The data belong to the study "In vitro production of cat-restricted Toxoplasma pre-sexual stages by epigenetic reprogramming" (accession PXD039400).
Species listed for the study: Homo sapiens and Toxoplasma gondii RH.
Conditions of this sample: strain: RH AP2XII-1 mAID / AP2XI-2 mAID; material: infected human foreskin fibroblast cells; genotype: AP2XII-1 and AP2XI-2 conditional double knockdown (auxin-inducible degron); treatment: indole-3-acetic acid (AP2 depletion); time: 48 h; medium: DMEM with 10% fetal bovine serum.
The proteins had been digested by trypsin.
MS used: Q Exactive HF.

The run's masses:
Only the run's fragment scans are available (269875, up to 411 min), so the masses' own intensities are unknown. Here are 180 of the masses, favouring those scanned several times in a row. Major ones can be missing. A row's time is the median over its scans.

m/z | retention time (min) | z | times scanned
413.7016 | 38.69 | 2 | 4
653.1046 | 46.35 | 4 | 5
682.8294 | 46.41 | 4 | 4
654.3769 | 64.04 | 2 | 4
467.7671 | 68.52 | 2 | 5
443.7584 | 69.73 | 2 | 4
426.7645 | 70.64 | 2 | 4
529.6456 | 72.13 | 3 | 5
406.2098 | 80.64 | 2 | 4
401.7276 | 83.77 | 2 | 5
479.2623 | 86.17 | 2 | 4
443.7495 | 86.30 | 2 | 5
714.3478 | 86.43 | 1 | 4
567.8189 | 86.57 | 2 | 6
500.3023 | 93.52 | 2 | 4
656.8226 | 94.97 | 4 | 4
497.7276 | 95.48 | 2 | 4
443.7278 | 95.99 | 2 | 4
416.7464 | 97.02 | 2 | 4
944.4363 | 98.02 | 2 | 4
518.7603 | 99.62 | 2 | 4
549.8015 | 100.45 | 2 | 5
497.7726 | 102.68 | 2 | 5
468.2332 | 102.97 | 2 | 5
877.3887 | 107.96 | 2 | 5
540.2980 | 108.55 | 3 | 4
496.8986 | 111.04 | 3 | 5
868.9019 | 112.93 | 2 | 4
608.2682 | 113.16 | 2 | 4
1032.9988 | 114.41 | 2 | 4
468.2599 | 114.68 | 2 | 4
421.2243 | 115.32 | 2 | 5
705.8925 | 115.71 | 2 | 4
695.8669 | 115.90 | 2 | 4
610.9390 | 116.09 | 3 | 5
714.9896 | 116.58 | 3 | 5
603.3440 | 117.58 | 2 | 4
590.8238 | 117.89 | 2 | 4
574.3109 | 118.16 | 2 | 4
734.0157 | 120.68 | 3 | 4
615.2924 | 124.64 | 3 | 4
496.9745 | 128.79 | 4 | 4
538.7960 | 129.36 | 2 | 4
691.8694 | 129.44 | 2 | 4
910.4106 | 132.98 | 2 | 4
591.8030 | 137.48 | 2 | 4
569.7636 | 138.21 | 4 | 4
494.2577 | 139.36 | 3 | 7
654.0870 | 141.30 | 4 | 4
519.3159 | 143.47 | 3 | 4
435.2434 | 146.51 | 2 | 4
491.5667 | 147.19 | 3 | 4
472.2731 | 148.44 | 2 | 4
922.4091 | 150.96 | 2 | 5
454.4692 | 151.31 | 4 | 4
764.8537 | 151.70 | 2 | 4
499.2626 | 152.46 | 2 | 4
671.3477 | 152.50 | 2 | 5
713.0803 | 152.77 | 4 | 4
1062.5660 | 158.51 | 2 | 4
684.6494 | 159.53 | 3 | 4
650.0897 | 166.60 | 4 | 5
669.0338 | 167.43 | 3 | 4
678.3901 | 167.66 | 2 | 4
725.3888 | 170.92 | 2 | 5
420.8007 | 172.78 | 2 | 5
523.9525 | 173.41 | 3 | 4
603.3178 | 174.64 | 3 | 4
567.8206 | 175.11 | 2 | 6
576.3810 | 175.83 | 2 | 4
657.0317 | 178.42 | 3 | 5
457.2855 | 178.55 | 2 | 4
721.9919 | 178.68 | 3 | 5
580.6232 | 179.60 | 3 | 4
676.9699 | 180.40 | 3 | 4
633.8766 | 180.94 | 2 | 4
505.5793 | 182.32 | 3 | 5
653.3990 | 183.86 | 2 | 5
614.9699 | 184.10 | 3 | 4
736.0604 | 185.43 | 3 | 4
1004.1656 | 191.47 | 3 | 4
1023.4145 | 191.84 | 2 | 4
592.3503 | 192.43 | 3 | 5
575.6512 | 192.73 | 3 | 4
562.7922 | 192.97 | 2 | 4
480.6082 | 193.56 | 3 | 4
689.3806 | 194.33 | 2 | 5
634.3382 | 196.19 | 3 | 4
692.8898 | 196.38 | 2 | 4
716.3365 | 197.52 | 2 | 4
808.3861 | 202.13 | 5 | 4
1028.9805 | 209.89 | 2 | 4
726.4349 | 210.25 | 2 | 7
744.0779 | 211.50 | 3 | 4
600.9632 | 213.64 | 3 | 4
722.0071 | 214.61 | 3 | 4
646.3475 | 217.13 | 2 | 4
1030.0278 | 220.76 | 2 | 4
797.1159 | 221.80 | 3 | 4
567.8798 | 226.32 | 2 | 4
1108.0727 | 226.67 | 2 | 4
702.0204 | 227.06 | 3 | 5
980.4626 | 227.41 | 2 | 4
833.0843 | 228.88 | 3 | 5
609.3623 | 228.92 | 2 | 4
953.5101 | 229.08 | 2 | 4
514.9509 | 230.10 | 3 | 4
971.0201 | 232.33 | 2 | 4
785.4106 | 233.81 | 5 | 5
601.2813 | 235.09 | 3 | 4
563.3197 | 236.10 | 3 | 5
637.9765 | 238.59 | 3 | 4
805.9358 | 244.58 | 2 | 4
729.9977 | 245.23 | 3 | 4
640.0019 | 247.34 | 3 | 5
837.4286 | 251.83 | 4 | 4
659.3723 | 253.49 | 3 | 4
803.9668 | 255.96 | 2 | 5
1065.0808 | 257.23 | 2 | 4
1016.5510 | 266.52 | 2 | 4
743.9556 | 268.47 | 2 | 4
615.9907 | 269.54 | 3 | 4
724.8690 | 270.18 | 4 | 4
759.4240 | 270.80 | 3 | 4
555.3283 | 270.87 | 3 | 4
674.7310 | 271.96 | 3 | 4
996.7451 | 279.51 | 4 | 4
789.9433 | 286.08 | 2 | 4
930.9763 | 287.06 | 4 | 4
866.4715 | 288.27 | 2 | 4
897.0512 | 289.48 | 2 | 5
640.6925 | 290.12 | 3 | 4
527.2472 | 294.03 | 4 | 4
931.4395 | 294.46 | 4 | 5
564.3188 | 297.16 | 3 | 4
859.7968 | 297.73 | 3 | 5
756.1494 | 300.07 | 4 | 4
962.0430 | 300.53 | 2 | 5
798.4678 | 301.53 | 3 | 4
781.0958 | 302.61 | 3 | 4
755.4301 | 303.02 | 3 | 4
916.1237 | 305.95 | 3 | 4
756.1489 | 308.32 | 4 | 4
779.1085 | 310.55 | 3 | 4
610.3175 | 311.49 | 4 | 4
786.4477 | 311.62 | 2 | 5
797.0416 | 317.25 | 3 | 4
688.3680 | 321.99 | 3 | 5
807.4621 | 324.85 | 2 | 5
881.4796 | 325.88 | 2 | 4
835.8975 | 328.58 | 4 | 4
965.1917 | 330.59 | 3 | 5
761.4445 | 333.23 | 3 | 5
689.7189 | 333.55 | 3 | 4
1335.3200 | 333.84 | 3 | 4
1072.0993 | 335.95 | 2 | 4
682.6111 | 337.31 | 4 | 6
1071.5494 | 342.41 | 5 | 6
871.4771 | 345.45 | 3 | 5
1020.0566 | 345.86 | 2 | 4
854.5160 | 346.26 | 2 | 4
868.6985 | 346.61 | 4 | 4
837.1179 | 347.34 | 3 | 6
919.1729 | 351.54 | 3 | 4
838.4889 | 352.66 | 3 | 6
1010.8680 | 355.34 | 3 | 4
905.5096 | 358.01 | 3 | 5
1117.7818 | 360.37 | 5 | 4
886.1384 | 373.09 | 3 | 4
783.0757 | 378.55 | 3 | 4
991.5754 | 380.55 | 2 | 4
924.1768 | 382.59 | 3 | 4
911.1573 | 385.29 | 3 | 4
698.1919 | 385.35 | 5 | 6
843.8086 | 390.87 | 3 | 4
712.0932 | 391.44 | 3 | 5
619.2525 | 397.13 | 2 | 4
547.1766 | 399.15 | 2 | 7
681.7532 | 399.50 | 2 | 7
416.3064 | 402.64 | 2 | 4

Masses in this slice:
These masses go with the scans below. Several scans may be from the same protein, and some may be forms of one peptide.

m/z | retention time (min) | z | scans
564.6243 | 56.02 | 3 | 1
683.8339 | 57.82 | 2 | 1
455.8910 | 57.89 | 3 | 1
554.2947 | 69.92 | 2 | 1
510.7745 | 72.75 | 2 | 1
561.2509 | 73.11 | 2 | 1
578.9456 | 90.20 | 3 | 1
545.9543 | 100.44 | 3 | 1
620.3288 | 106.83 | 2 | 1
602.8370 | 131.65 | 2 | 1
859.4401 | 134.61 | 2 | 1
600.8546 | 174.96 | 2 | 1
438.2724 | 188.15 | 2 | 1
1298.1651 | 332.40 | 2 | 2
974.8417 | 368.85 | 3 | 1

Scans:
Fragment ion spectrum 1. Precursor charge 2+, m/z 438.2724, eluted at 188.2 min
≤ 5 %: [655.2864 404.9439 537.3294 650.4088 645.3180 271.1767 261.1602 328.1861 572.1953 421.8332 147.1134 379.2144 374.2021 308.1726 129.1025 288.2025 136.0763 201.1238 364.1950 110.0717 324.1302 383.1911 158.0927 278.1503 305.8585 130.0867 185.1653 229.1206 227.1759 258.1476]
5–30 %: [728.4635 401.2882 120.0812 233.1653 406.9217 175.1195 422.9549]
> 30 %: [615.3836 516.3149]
Fragment annotation: 120.0812 -> immonium F; 158.0927 -> y1-NH3; 175.1195 -> y1; 201.1238 -> int(DL-CO); 227.1759 -> int(LL); 229.1206 -> int(DL); 233.1653 -> a2; 261.1602 -> b2; 271.1767 -> y2-NH3; 288.2025 -> y2; 328.1861 -> int(LVD); 401.2882 -> y3; 516.3149 -> y4; 615.3836 -> y5; 728.4635 -> y6
Best hit: FLVDLLR, 99%

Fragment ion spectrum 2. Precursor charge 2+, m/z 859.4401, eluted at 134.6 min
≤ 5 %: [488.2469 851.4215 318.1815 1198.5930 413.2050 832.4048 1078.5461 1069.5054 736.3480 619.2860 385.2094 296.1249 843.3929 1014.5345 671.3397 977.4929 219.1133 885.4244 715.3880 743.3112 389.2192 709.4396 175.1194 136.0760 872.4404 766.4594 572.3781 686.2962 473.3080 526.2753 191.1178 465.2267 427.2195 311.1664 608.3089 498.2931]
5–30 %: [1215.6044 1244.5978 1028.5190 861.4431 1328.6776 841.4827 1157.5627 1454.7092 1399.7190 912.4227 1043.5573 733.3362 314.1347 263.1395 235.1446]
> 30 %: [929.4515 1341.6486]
Fragment annotation: 136.0760 -> immonium Y; 175.1194 -> y1; 235.1446 -> a2; 263.1395 -> b2; 296.1249 -> int(PSE-H2O); 314.1347 -> int(PSE); 413.2050 -> int(PSEV); 427.2195 -> int(LPSE); 465.2267 -> y8²⁺; 488.2469 -> y4; 619.2860 -> y5; 733.3362 -> y6; 832.4048 -> y7; 912.4227 -> y8-NH3; 929.4515 -> y8; 1028.5190 -> y9; 1157.5627 -> y10; 1244.5978 -> y11; 1341.6486 -> y12
Best hit: YVLPSEVPVNMPTDR with an M+1 precursor, 99%

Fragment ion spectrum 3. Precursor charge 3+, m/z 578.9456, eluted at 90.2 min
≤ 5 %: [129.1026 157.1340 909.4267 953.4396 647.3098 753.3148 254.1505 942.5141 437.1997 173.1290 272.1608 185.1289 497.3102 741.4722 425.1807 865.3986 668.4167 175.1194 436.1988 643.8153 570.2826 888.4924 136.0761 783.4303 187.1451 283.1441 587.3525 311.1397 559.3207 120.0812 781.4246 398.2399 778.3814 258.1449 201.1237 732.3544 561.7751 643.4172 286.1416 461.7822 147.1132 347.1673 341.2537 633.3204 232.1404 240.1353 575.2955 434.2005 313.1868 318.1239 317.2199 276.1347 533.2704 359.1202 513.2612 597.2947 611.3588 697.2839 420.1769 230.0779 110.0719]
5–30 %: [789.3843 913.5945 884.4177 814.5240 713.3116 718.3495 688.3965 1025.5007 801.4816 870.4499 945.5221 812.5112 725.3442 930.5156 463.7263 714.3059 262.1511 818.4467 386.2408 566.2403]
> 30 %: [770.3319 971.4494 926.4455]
Fragment annotation: 110.0719 -> immonium H; 120.0812 -> immonium F; 136.0761 -> immonium Y; 175.1194 -> y1; 258.1449 -> a3; 262.1511 -> y2; 286.1416 -> b3; 425.1807 -> int(YFN); 434.2005 -> y4; 463.7263 -> y9²⁺; 513.2612 -> y10²⁺; 533.2704 -> y5; 570.2826 -> y11²⁺; 643.8153 -> y12²⁺; 647.3098 -> y6; 718.3495 -> y7; 725.3442 -> y13²⁺; 789.3843 -> y8; 909.4267 -> y9-NH3; 926.4455 -> y9
Best hit: DGIYFNVHAANVGDSR, 99%

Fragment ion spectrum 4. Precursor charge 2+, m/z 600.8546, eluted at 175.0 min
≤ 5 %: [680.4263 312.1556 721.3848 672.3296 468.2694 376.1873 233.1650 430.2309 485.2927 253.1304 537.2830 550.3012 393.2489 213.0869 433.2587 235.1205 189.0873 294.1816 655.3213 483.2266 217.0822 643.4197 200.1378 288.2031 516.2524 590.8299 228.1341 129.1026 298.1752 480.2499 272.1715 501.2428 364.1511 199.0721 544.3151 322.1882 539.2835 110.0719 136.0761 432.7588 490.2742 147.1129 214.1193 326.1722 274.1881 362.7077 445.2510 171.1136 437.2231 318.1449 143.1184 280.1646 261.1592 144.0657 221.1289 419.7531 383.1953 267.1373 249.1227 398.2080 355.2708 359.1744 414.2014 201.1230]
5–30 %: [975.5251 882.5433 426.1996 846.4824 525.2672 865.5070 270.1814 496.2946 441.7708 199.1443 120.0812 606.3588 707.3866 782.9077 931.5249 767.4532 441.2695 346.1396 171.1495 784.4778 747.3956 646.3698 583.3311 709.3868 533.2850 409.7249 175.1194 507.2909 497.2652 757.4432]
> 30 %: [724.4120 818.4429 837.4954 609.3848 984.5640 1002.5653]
Fragment annotation: 120.0812 -> immonium F; 129.1026 -> y1-H2O; 147.1129 -> y1; 171.1495 -> a2; 199.1443 -> b2; 270.1814 -> b3; 294.1816 -> y2; 312.1556 -> int(PDV); 326.1722 -> int(LPD); 393.2489 -> y3; 409.7249 -> y7²⁺; 426.1996 -> int(PDVN); 507.2909 -> y4; 525.2672 -> int(PDVNV); 606.3588 -> y5; 721.3848 -> y6; 818.4429 -> y7; 931.5249 -> y8; 984.5640 -> y9-H2O; 1002.5653 -> y9
Best hit: VVALPDVNVFK, 99%

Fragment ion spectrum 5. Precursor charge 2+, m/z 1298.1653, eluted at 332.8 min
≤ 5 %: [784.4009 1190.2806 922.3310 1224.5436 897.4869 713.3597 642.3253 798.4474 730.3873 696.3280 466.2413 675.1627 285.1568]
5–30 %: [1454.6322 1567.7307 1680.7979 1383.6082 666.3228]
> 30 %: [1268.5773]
Fragment annotation: no ion series assigned
Best hit: unknown
Part of the spectrum fits: GLNIFNAALLLADPSTTTDAEYQR/2 at m/z 1297.66, with 285.1568 -> b3; 466.2413 -> y3; 666.3228 -> y5; 730.3873 -> b7; 1268.5773 -> y11; 1383.6082 -> y12; 1454.6322 -> y13; 1567.7307 -> y14; 1680.7979 -> y15

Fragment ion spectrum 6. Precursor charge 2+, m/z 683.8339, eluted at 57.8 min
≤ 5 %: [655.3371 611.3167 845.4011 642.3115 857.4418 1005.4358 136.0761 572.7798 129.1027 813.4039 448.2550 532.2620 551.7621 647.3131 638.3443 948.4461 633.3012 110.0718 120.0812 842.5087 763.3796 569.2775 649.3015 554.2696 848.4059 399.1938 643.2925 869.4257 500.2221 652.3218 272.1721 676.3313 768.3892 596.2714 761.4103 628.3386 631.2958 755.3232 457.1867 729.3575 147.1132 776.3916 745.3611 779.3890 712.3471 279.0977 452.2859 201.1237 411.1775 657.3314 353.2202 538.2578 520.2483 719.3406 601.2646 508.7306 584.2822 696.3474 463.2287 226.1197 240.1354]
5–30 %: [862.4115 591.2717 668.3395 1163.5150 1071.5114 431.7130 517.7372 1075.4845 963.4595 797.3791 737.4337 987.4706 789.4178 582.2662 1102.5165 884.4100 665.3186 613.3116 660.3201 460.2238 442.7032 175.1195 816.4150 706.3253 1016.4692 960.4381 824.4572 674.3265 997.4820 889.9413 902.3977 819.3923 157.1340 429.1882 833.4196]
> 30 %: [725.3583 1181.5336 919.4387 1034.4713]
Fragment annotation: 110.0718 -> immonium H; 120.0812 -> immonium F; 136.0761 -> immonium Y; 157.1340 -> a2; 175.1195 -> y1; 431.7130 -> y8²⁺; 448.2550 -> y4; 457.1867 -> int(FDGH); 460.2238 -> y9²⁺; 508.7306 -> y10-H2O²⁺; 517.7372 -> y10²⁺; 582.2662 -> y11-H2O²⁺; 591.2717 -> y11²⁺; 596.2714 -> b12²⁺; 611.3167 -> y5; 668.3395 -> y6; 674.3265 -> parent-H2O²⁺; 725.3583 -> y7; 845.4011 -> y8-NH3; 862.4115 -> y8; 919.4387 -> y9; 1005.4358 -> b10; 1034.4713 -> y10; 1163.5150 -> y11-H2O; 1181.5336 -> y11
Best hit: AIFDGHGGYSVSR with an M+1 precursor, 99%

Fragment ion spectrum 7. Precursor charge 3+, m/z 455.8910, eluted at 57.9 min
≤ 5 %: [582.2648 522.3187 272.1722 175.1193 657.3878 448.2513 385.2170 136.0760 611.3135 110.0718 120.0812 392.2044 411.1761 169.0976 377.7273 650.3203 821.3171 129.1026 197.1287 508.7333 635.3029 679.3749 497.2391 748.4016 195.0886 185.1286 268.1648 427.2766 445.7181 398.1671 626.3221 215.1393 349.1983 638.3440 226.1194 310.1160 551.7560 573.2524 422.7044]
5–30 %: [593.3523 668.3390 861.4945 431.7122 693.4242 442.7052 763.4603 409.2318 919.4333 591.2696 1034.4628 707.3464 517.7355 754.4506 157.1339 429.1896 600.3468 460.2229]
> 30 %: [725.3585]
Fragment annotation: 110.0718 -> immonium H; 120.0812 -> immonium F; 136.0760 -> immonium Y; 157.1339 -> a2; 175.1193 -> y1; 185.1286 -> b2; 195.0886 -> int(GH); 310.1160 -> int(DGH); 422.7044 -> y8-H2O²⁺; 431.7122 -> y8²⁺; 448.2513 -> y4; 460.2229 -> y9²⁺; 508.7333 -> y10-H2O²⁺; 517.7355 -> y10²⁺; 582.2648 -> y11-H2O²⁺; 591.2696 -> y11²⁺; 611.3135 -> y5; 650.3203 -> y6-H2O; 668.3390 -> y6; 707.3464 -> y7-H2O; 725.3585 -> y7; 919.4333 -> y9; 1034.4628 -> y10
Best hit: AIFDGHGGYSVSR, 99%

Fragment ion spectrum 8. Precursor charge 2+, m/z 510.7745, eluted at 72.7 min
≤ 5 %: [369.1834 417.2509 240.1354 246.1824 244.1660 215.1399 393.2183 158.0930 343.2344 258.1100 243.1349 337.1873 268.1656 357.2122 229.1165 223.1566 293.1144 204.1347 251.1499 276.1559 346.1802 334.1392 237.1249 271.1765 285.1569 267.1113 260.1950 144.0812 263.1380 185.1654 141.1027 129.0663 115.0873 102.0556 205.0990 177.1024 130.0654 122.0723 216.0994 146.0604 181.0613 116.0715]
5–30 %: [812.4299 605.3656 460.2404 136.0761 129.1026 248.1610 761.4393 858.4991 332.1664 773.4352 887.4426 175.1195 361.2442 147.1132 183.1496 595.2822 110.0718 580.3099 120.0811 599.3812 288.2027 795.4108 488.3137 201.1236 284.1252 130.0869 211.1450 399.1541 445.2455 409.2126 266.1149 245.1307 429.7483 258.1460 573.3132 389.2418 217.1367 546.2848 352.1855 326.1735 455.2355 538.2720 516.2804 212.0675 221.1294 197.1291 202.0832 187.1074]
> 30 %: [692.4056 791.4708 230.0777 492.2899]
Fragment annotation: 129.1026 -> y1-H2O; 130.0869 -> y1-NH3; 147.1132 -> y1; 202.0832 -> a2; 212.0675 -> b2-H2O; 230.0777 -> b2; 248.1610 -> y2; 332.1664 -> int(SIM); 343.2344 -> y3-H2O; 346.1802 -> int(MLT); 361.2442 -> y3; 399.1541 -> b4-NH3; 445.2455 -> int(SIML); 492.2899 -> y4; 605.3656 -> y5; 692.4056 -> y6; 791.4708 -> y7
Best hit: DNVSIMLTK, 99%

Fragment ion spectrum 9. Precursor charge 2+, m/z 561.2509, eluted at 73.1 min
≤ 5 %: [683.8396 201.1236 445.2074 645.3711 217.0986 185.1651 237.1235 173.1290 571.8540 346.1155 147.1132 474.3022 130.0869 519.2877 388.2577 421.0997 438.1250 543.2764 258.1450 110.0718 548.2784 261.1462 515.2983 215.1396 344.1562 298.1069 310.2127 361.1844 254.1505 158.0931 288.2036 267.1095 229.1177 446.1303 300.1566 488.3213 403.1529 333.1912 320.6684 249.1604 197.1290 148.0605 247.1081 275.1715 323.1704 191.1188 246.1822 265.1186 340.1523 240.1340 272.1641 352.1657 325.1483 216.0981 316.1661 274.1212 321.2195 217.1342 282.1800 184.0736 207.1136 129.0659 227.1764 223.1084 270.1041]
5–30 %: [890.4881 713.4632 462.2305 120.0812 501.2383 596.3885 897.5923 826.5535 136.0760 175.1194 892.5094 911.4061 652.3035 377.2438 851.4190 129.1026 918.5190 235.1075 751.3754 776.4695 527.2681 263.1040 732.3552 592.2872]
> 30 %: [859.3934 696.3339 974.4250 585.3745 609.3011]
Fragment annotation: 120.0812 -> immonium F; 136.0760 -> immonium Y; 158.0931 -> y1-NH3; 175.1194 -> y1; 223.1084 -> y4-NH3²⁺; 235.1075 -> a2; 263.1040 -> b2; 344.1562 -> y3-NH3; 361.1844 -> y3; 445.2074 -> y4-NH3; 462.2305 -> y4; 609.3011 -> y5; 696.3339 -> y6; 859.3934 -> y7; 974.4250 -> y8
Best hit: FDYSFTGER, 99%

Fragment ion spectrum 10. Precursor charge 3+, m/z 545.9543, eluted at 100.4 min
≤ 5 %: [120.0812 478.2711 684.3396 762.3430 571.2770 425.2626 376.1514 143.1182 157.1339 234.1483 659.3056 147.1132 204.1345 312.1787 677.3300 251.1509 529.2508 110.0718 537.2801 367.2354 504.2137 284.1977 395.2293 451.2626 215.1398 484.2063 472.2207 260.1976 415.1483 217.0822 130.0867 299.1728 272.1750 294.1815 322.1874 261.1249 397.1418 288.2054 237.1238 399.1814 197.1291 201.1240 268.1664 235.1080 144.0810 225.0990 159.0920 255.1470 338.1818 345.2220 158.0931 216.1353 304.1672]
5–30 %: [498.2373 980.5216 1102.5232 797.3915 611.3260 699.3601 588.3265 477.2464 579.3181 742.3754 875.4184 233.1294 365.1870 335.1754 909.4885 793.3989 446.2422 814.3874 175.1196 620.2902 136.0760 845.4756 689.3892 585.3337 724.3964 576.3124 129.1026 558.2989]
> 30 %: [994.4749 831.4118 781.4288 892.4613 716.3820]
Fragment annotation: 110.0718 -> immonium H; 129.1026 -> y1-H2O; 130.0867 -> y1-NH3; 136.0760 -> immonium Y; 143.1182 -> a2; 147.1132 -> y1; 216.1353 -> y2-H2O; 234.1483 -> y2; 284.1977 -> b3; 365.1870 -> y3; 478.2711 -> y4; 579.3181 -> y5; 620.2902 -> y11²⁺
Best hit: GLILHSDGTYTIMSK, 90%

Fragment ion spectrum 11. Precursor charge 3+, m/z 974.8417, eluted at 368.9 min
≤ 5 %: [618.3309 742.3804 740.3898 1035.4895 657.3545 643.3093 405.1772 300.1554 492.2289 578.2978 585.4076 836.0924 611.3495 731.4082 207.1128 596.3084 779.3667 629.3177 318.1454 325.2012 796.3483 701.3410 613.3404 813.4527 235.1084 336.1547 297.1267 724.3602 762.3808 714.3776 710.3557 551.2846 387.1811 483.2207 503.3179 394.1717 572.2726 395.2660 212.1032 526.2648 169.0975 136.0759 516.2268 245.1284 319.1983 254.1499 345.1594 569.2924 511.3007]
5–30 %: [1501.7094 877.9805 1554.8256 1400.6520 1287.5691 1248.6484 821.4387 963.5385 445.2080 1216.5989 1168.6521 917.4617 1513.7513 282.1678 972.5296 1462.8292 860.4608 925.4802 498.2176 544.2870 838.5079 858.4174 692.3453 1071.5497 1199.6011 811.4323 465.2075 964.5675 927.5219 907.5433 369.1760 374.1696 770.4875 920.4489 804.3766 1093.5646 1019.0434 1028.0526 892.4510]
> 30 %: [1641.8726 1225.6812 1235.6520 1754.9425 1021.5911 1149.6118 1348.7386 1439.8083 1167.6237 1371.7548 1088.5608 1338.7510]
Fragment annotation: no ion series assigned
Best hit: not identified
Part of the spectrum fits: AYTSPTPFEAVLSDTLGFGGHNAALLLR/3 at m/z 973.51, with 235.1084 -> b2; 336.1547 -> b3; 585.4076 -> y5; 770.4875 -> y7; 907.5433 -> y8; 964.5675 -> y9; 1021.5911 -> y10; 1168.6521 -> y11; 1225.6812 -> y12; 1439.8083 -> y14; 1641.8726 -> y16

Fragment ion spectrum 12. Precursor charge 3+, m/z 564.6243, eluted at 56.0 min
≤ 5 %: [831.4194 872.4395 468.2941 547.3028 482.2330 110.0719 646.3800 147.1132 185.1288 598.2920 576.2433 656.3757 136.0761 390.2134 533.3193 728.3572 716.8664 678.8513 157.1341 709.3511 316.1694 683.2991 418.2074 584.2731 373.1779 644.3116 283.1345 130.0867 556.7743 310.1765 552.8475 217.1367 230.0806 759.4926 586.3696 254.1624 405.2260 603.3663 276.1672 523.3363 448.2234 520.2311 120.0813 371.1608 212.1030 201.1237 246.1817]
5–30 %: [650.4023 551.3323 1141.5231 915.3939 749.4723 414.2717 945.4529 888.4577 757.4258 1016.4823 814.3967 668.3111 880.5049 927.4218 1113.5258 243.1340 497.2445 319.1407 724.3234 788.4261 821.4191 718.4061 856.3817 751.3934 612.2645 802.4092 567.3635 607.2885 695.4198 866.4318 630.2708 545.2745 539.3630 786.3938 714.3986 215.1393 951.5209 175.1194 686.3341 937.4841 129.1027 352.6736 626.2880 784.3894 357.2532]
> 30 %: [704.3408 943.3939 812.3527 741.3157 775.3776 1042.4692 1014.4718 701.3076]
Fragment annotation: 110.0719 -> immonium H; 129.1027 -> y1-H2O; 130.0867 -> y1-NH3; 147.1132 -> y1; 254.1624 -> b2; 276.1672 -> y5²⁺; 357.2532 -> y3; 371.1608 -> b6²⁺; 405.2260 -> int(HGPL); 414.2717 -> y4; 497.2445 -> b4; 551.3323 -> y5; 598.2920 -> a5; 626.2880 -> b5; 650.4023 -> y6; 668.3111 -> b12²⁺; 741.3157 -> b6; 749.4723 -> y7; 812.3527 -> b7; 880.5049 -> y8; 915.3939 -> a8; 943.3939 -> b8; 1014.4718 -> a9; 1042.4692 -> b9; 1141.5231 -> b10
Best hit: RPQDEDAMVVHGPLK, 99%

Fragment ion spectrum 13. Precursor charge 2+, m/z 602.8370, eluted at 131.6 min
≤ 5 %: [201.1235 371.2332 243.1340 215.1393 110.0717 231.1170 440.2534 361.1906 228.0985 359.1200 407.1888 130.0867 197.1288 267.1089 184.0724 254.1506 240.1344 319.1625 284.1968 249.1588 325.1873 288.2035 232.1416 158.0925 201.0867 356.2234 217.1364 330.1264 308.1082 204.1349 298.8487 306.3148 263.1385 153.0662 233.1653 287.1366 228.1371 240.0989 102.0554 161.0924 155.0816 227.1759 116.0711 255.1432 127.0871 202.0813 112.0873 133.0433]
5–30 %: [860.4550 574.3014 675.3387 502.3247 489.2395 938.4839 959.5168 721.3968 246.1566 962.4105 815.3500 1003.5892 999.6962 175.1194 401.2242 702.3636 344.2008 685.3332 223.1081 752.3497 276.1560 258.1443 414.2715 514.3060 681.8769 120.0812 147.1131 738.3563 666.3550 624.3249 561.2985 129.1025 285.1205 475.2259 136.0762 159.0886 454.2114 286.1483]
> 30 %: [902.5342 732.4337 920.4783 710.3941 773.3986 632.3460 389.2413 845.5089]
Fragment annotation: 102.0554 -> immonium E; 129.1025 -> y1-H2O; 130.0867 -> y1-NH3; 147.1131 -> y1; 184.0724 -> b3-H2O; 202.0813 -> b3; 258.1443 -> y2-H2O; 276.1560 -> y2; 285.1205 -> b4-H2O; 344.2008 -> int(LMV); 371.2332 -> y3-H2O; 389.2413 -> y3; 401.2242 -> int(GLMV); 502.3247 -> y4; 685.3332 -> b8-H2O; 732.4337 -> y6; 845.5089 -> y7; 902.5342 -> y8; 1003.5892 -> y9
Best hit: GGSTGLMVIIEK, 99%

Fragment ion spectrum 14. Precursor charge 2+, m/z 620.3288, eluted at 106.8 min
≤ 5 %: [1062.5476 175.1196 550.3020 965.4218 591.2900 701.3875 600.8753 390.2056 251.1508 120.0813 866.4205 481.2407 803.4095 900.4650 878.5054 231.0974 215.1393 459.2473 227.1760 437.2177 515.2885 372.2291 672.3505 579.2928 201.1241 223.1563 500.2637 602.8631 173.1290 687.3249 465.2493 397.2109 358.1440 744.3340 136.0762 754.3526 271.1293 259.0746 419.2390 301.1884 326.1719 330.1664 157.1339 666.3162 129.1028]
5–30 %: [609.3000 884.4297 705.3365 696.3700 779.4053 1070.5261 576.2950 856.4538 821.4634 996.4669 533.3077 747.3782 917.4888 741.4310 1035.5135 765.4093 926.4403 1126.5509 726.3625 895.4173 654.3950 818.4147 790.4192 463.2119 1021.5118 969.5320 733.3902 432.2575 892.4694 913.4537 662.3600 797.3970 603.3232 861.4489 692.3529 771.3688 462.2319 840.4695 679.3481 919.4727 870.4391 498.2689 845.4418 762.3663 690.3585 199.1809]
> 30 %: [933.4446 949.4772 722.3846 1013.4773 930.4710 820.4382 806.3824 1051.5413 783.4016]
Fragment annotation: 120.0813 -> immonium F; 175.1196 -> y1; 199.1809 -> a2; 227.1760 -> b2; 432.2575 -> y4; 579.2928 -> y5; 662.3600 -> y6-CH4SO; 726.3625 -> y6; 797.3970 -> y7; 820.4382 -> y8-CH4SO; 866.4205 -> y8-H2O; 884.4297 -> y8; 949.4772 -> y9-CH4SO; 1013.4773 -> y9; 1126.5509 -> y10
Best hit: ILESAFM[+15.9949]LGSR, 90%
Further peaks fit a co-eluting peptide: HITEQIGM[+15.9949]FSYTGLSR/3 at m/z 619.31, with 251.1508 -> b2; 481.2407 -> b4; 533.3077 -> y5; 609.3000 -> b5; 696.3700 -> y6; 722.3846 -> b6; 779.4053 -> b7; 783.4016 -> y7; 926.4403 -> b8; 930.4710 -> y8

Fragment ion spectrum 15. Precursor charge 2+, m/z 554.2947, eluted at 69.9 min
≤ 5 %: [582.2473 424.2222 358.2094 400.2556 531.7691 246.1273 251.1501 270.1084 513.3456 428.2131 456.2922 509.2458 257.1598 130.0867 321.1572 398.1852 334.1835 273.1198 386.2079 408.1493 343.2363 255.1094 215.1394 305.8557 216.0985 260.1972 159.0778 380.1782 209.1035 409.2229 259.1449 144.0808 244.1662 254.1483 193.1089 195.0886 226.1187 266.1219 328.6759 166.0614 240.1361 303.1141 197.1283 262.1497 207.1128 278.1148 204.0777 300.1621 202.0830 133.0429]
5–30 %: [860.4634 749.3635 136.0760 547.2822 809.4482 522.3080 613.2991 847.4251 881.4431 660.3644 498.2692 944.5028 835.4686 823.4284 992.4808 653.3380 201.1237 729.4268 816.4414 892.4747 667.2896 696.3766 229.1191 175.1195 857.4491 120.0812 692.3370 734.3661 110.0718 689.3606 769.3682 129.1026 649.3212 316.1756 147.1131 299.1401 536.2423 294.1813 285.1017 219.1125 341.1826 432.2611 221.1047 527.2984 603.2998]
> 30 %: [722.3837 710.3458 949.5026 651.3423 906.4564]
Fragment annotation: 136.0760 -> immonium Y; 159.0778 -> b2; 175.1195 -> y1; 216.0985 -> b3; 255.1094 -> b4-H2O; 273.1198 -> b4; 321.1572 -> y2-NH3; 358.2094 -> a5; 386.2079 -> b5; 409.2229 -> y3; 522.3080 -> y4; 651.3423 -> y5; 722.3837 -> y6; 835.4686 -> y7; 892.4747 -> y8; 949.5026 -> y9
Best hit: TGGGLAEIAYR, 99%

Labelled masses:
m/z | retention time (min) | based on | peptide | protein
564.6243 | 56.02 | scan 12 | RPQDEDAMVVHGPLK | protein-serine/threonine phosphatase (B6KRG7)
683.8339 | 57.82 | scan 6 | AIFDGHGGYSVSR with an M+1 precursor | protein-serine/threonine phosphatase (B6KRG7)
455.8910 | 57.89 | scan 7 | AIFDGHGGYSVSR | protein-serine/threonine phosphatase (B6KRG7)
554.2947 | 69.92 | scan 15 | TGGGLAEIAYR | protein-serine/threonine phosphatase (B6KRG7)
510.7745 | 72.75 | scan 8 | DNVSIMLTK | protein-serine/threonine phosphatase (B6KRG7)
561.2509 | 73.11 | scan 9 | FDYSFTGER | protein-serine/threonine phosphatase (B6KRG7)
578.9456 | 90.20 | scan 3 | DGIYFNVHAANVGDSR | protein-serine/threonine phosphatase (B6KRG7)
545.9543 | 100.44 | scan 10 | GLILHSDGTYTIMSK | protein-serine/threonine phosphatase (B6KRG7)
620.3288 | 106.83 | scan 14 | ILESAFM[+15.9949]LGSR | protein-serine/threonine phosphatase (B6KRG7)
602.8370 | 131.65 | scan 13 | GGSTGLMVIIEK | protein-serine/threonine phosphatase (B6KRG7)
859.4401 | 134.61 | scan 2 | YVLPSEVPVNMPTDR with an M+1 precursor | protein-serine/threonine phosphatase (B6KRG7)
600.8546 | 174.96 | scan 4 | VVALPDVNVFK | protein-serine/threonine phosphatase (B6KRG7)
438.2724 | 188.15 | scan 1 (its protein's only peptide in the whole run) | FLVDLLR | CDP-diacylglycerol--glycerol-3-phosphate 3-phosphatidyltransferase (A0A125YXZ9) (rests on one peptide)
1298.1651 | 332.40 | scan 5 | unknown | -
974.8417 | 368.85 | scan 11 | unknown | -

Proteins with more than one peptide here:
- Scans 2, 3, 4, 6, 7, 8, 9, 10, 12, 13, 14 and 15: 11 peptides of protein-serine/threonine phosphatase (BN1205_027590, B6KRG7, Toxoplasma gondii). These scans cover residues 245-259, 268-280, 319-330, 338-368, 425-435, 471-501 and 515-538 of its 554 residues.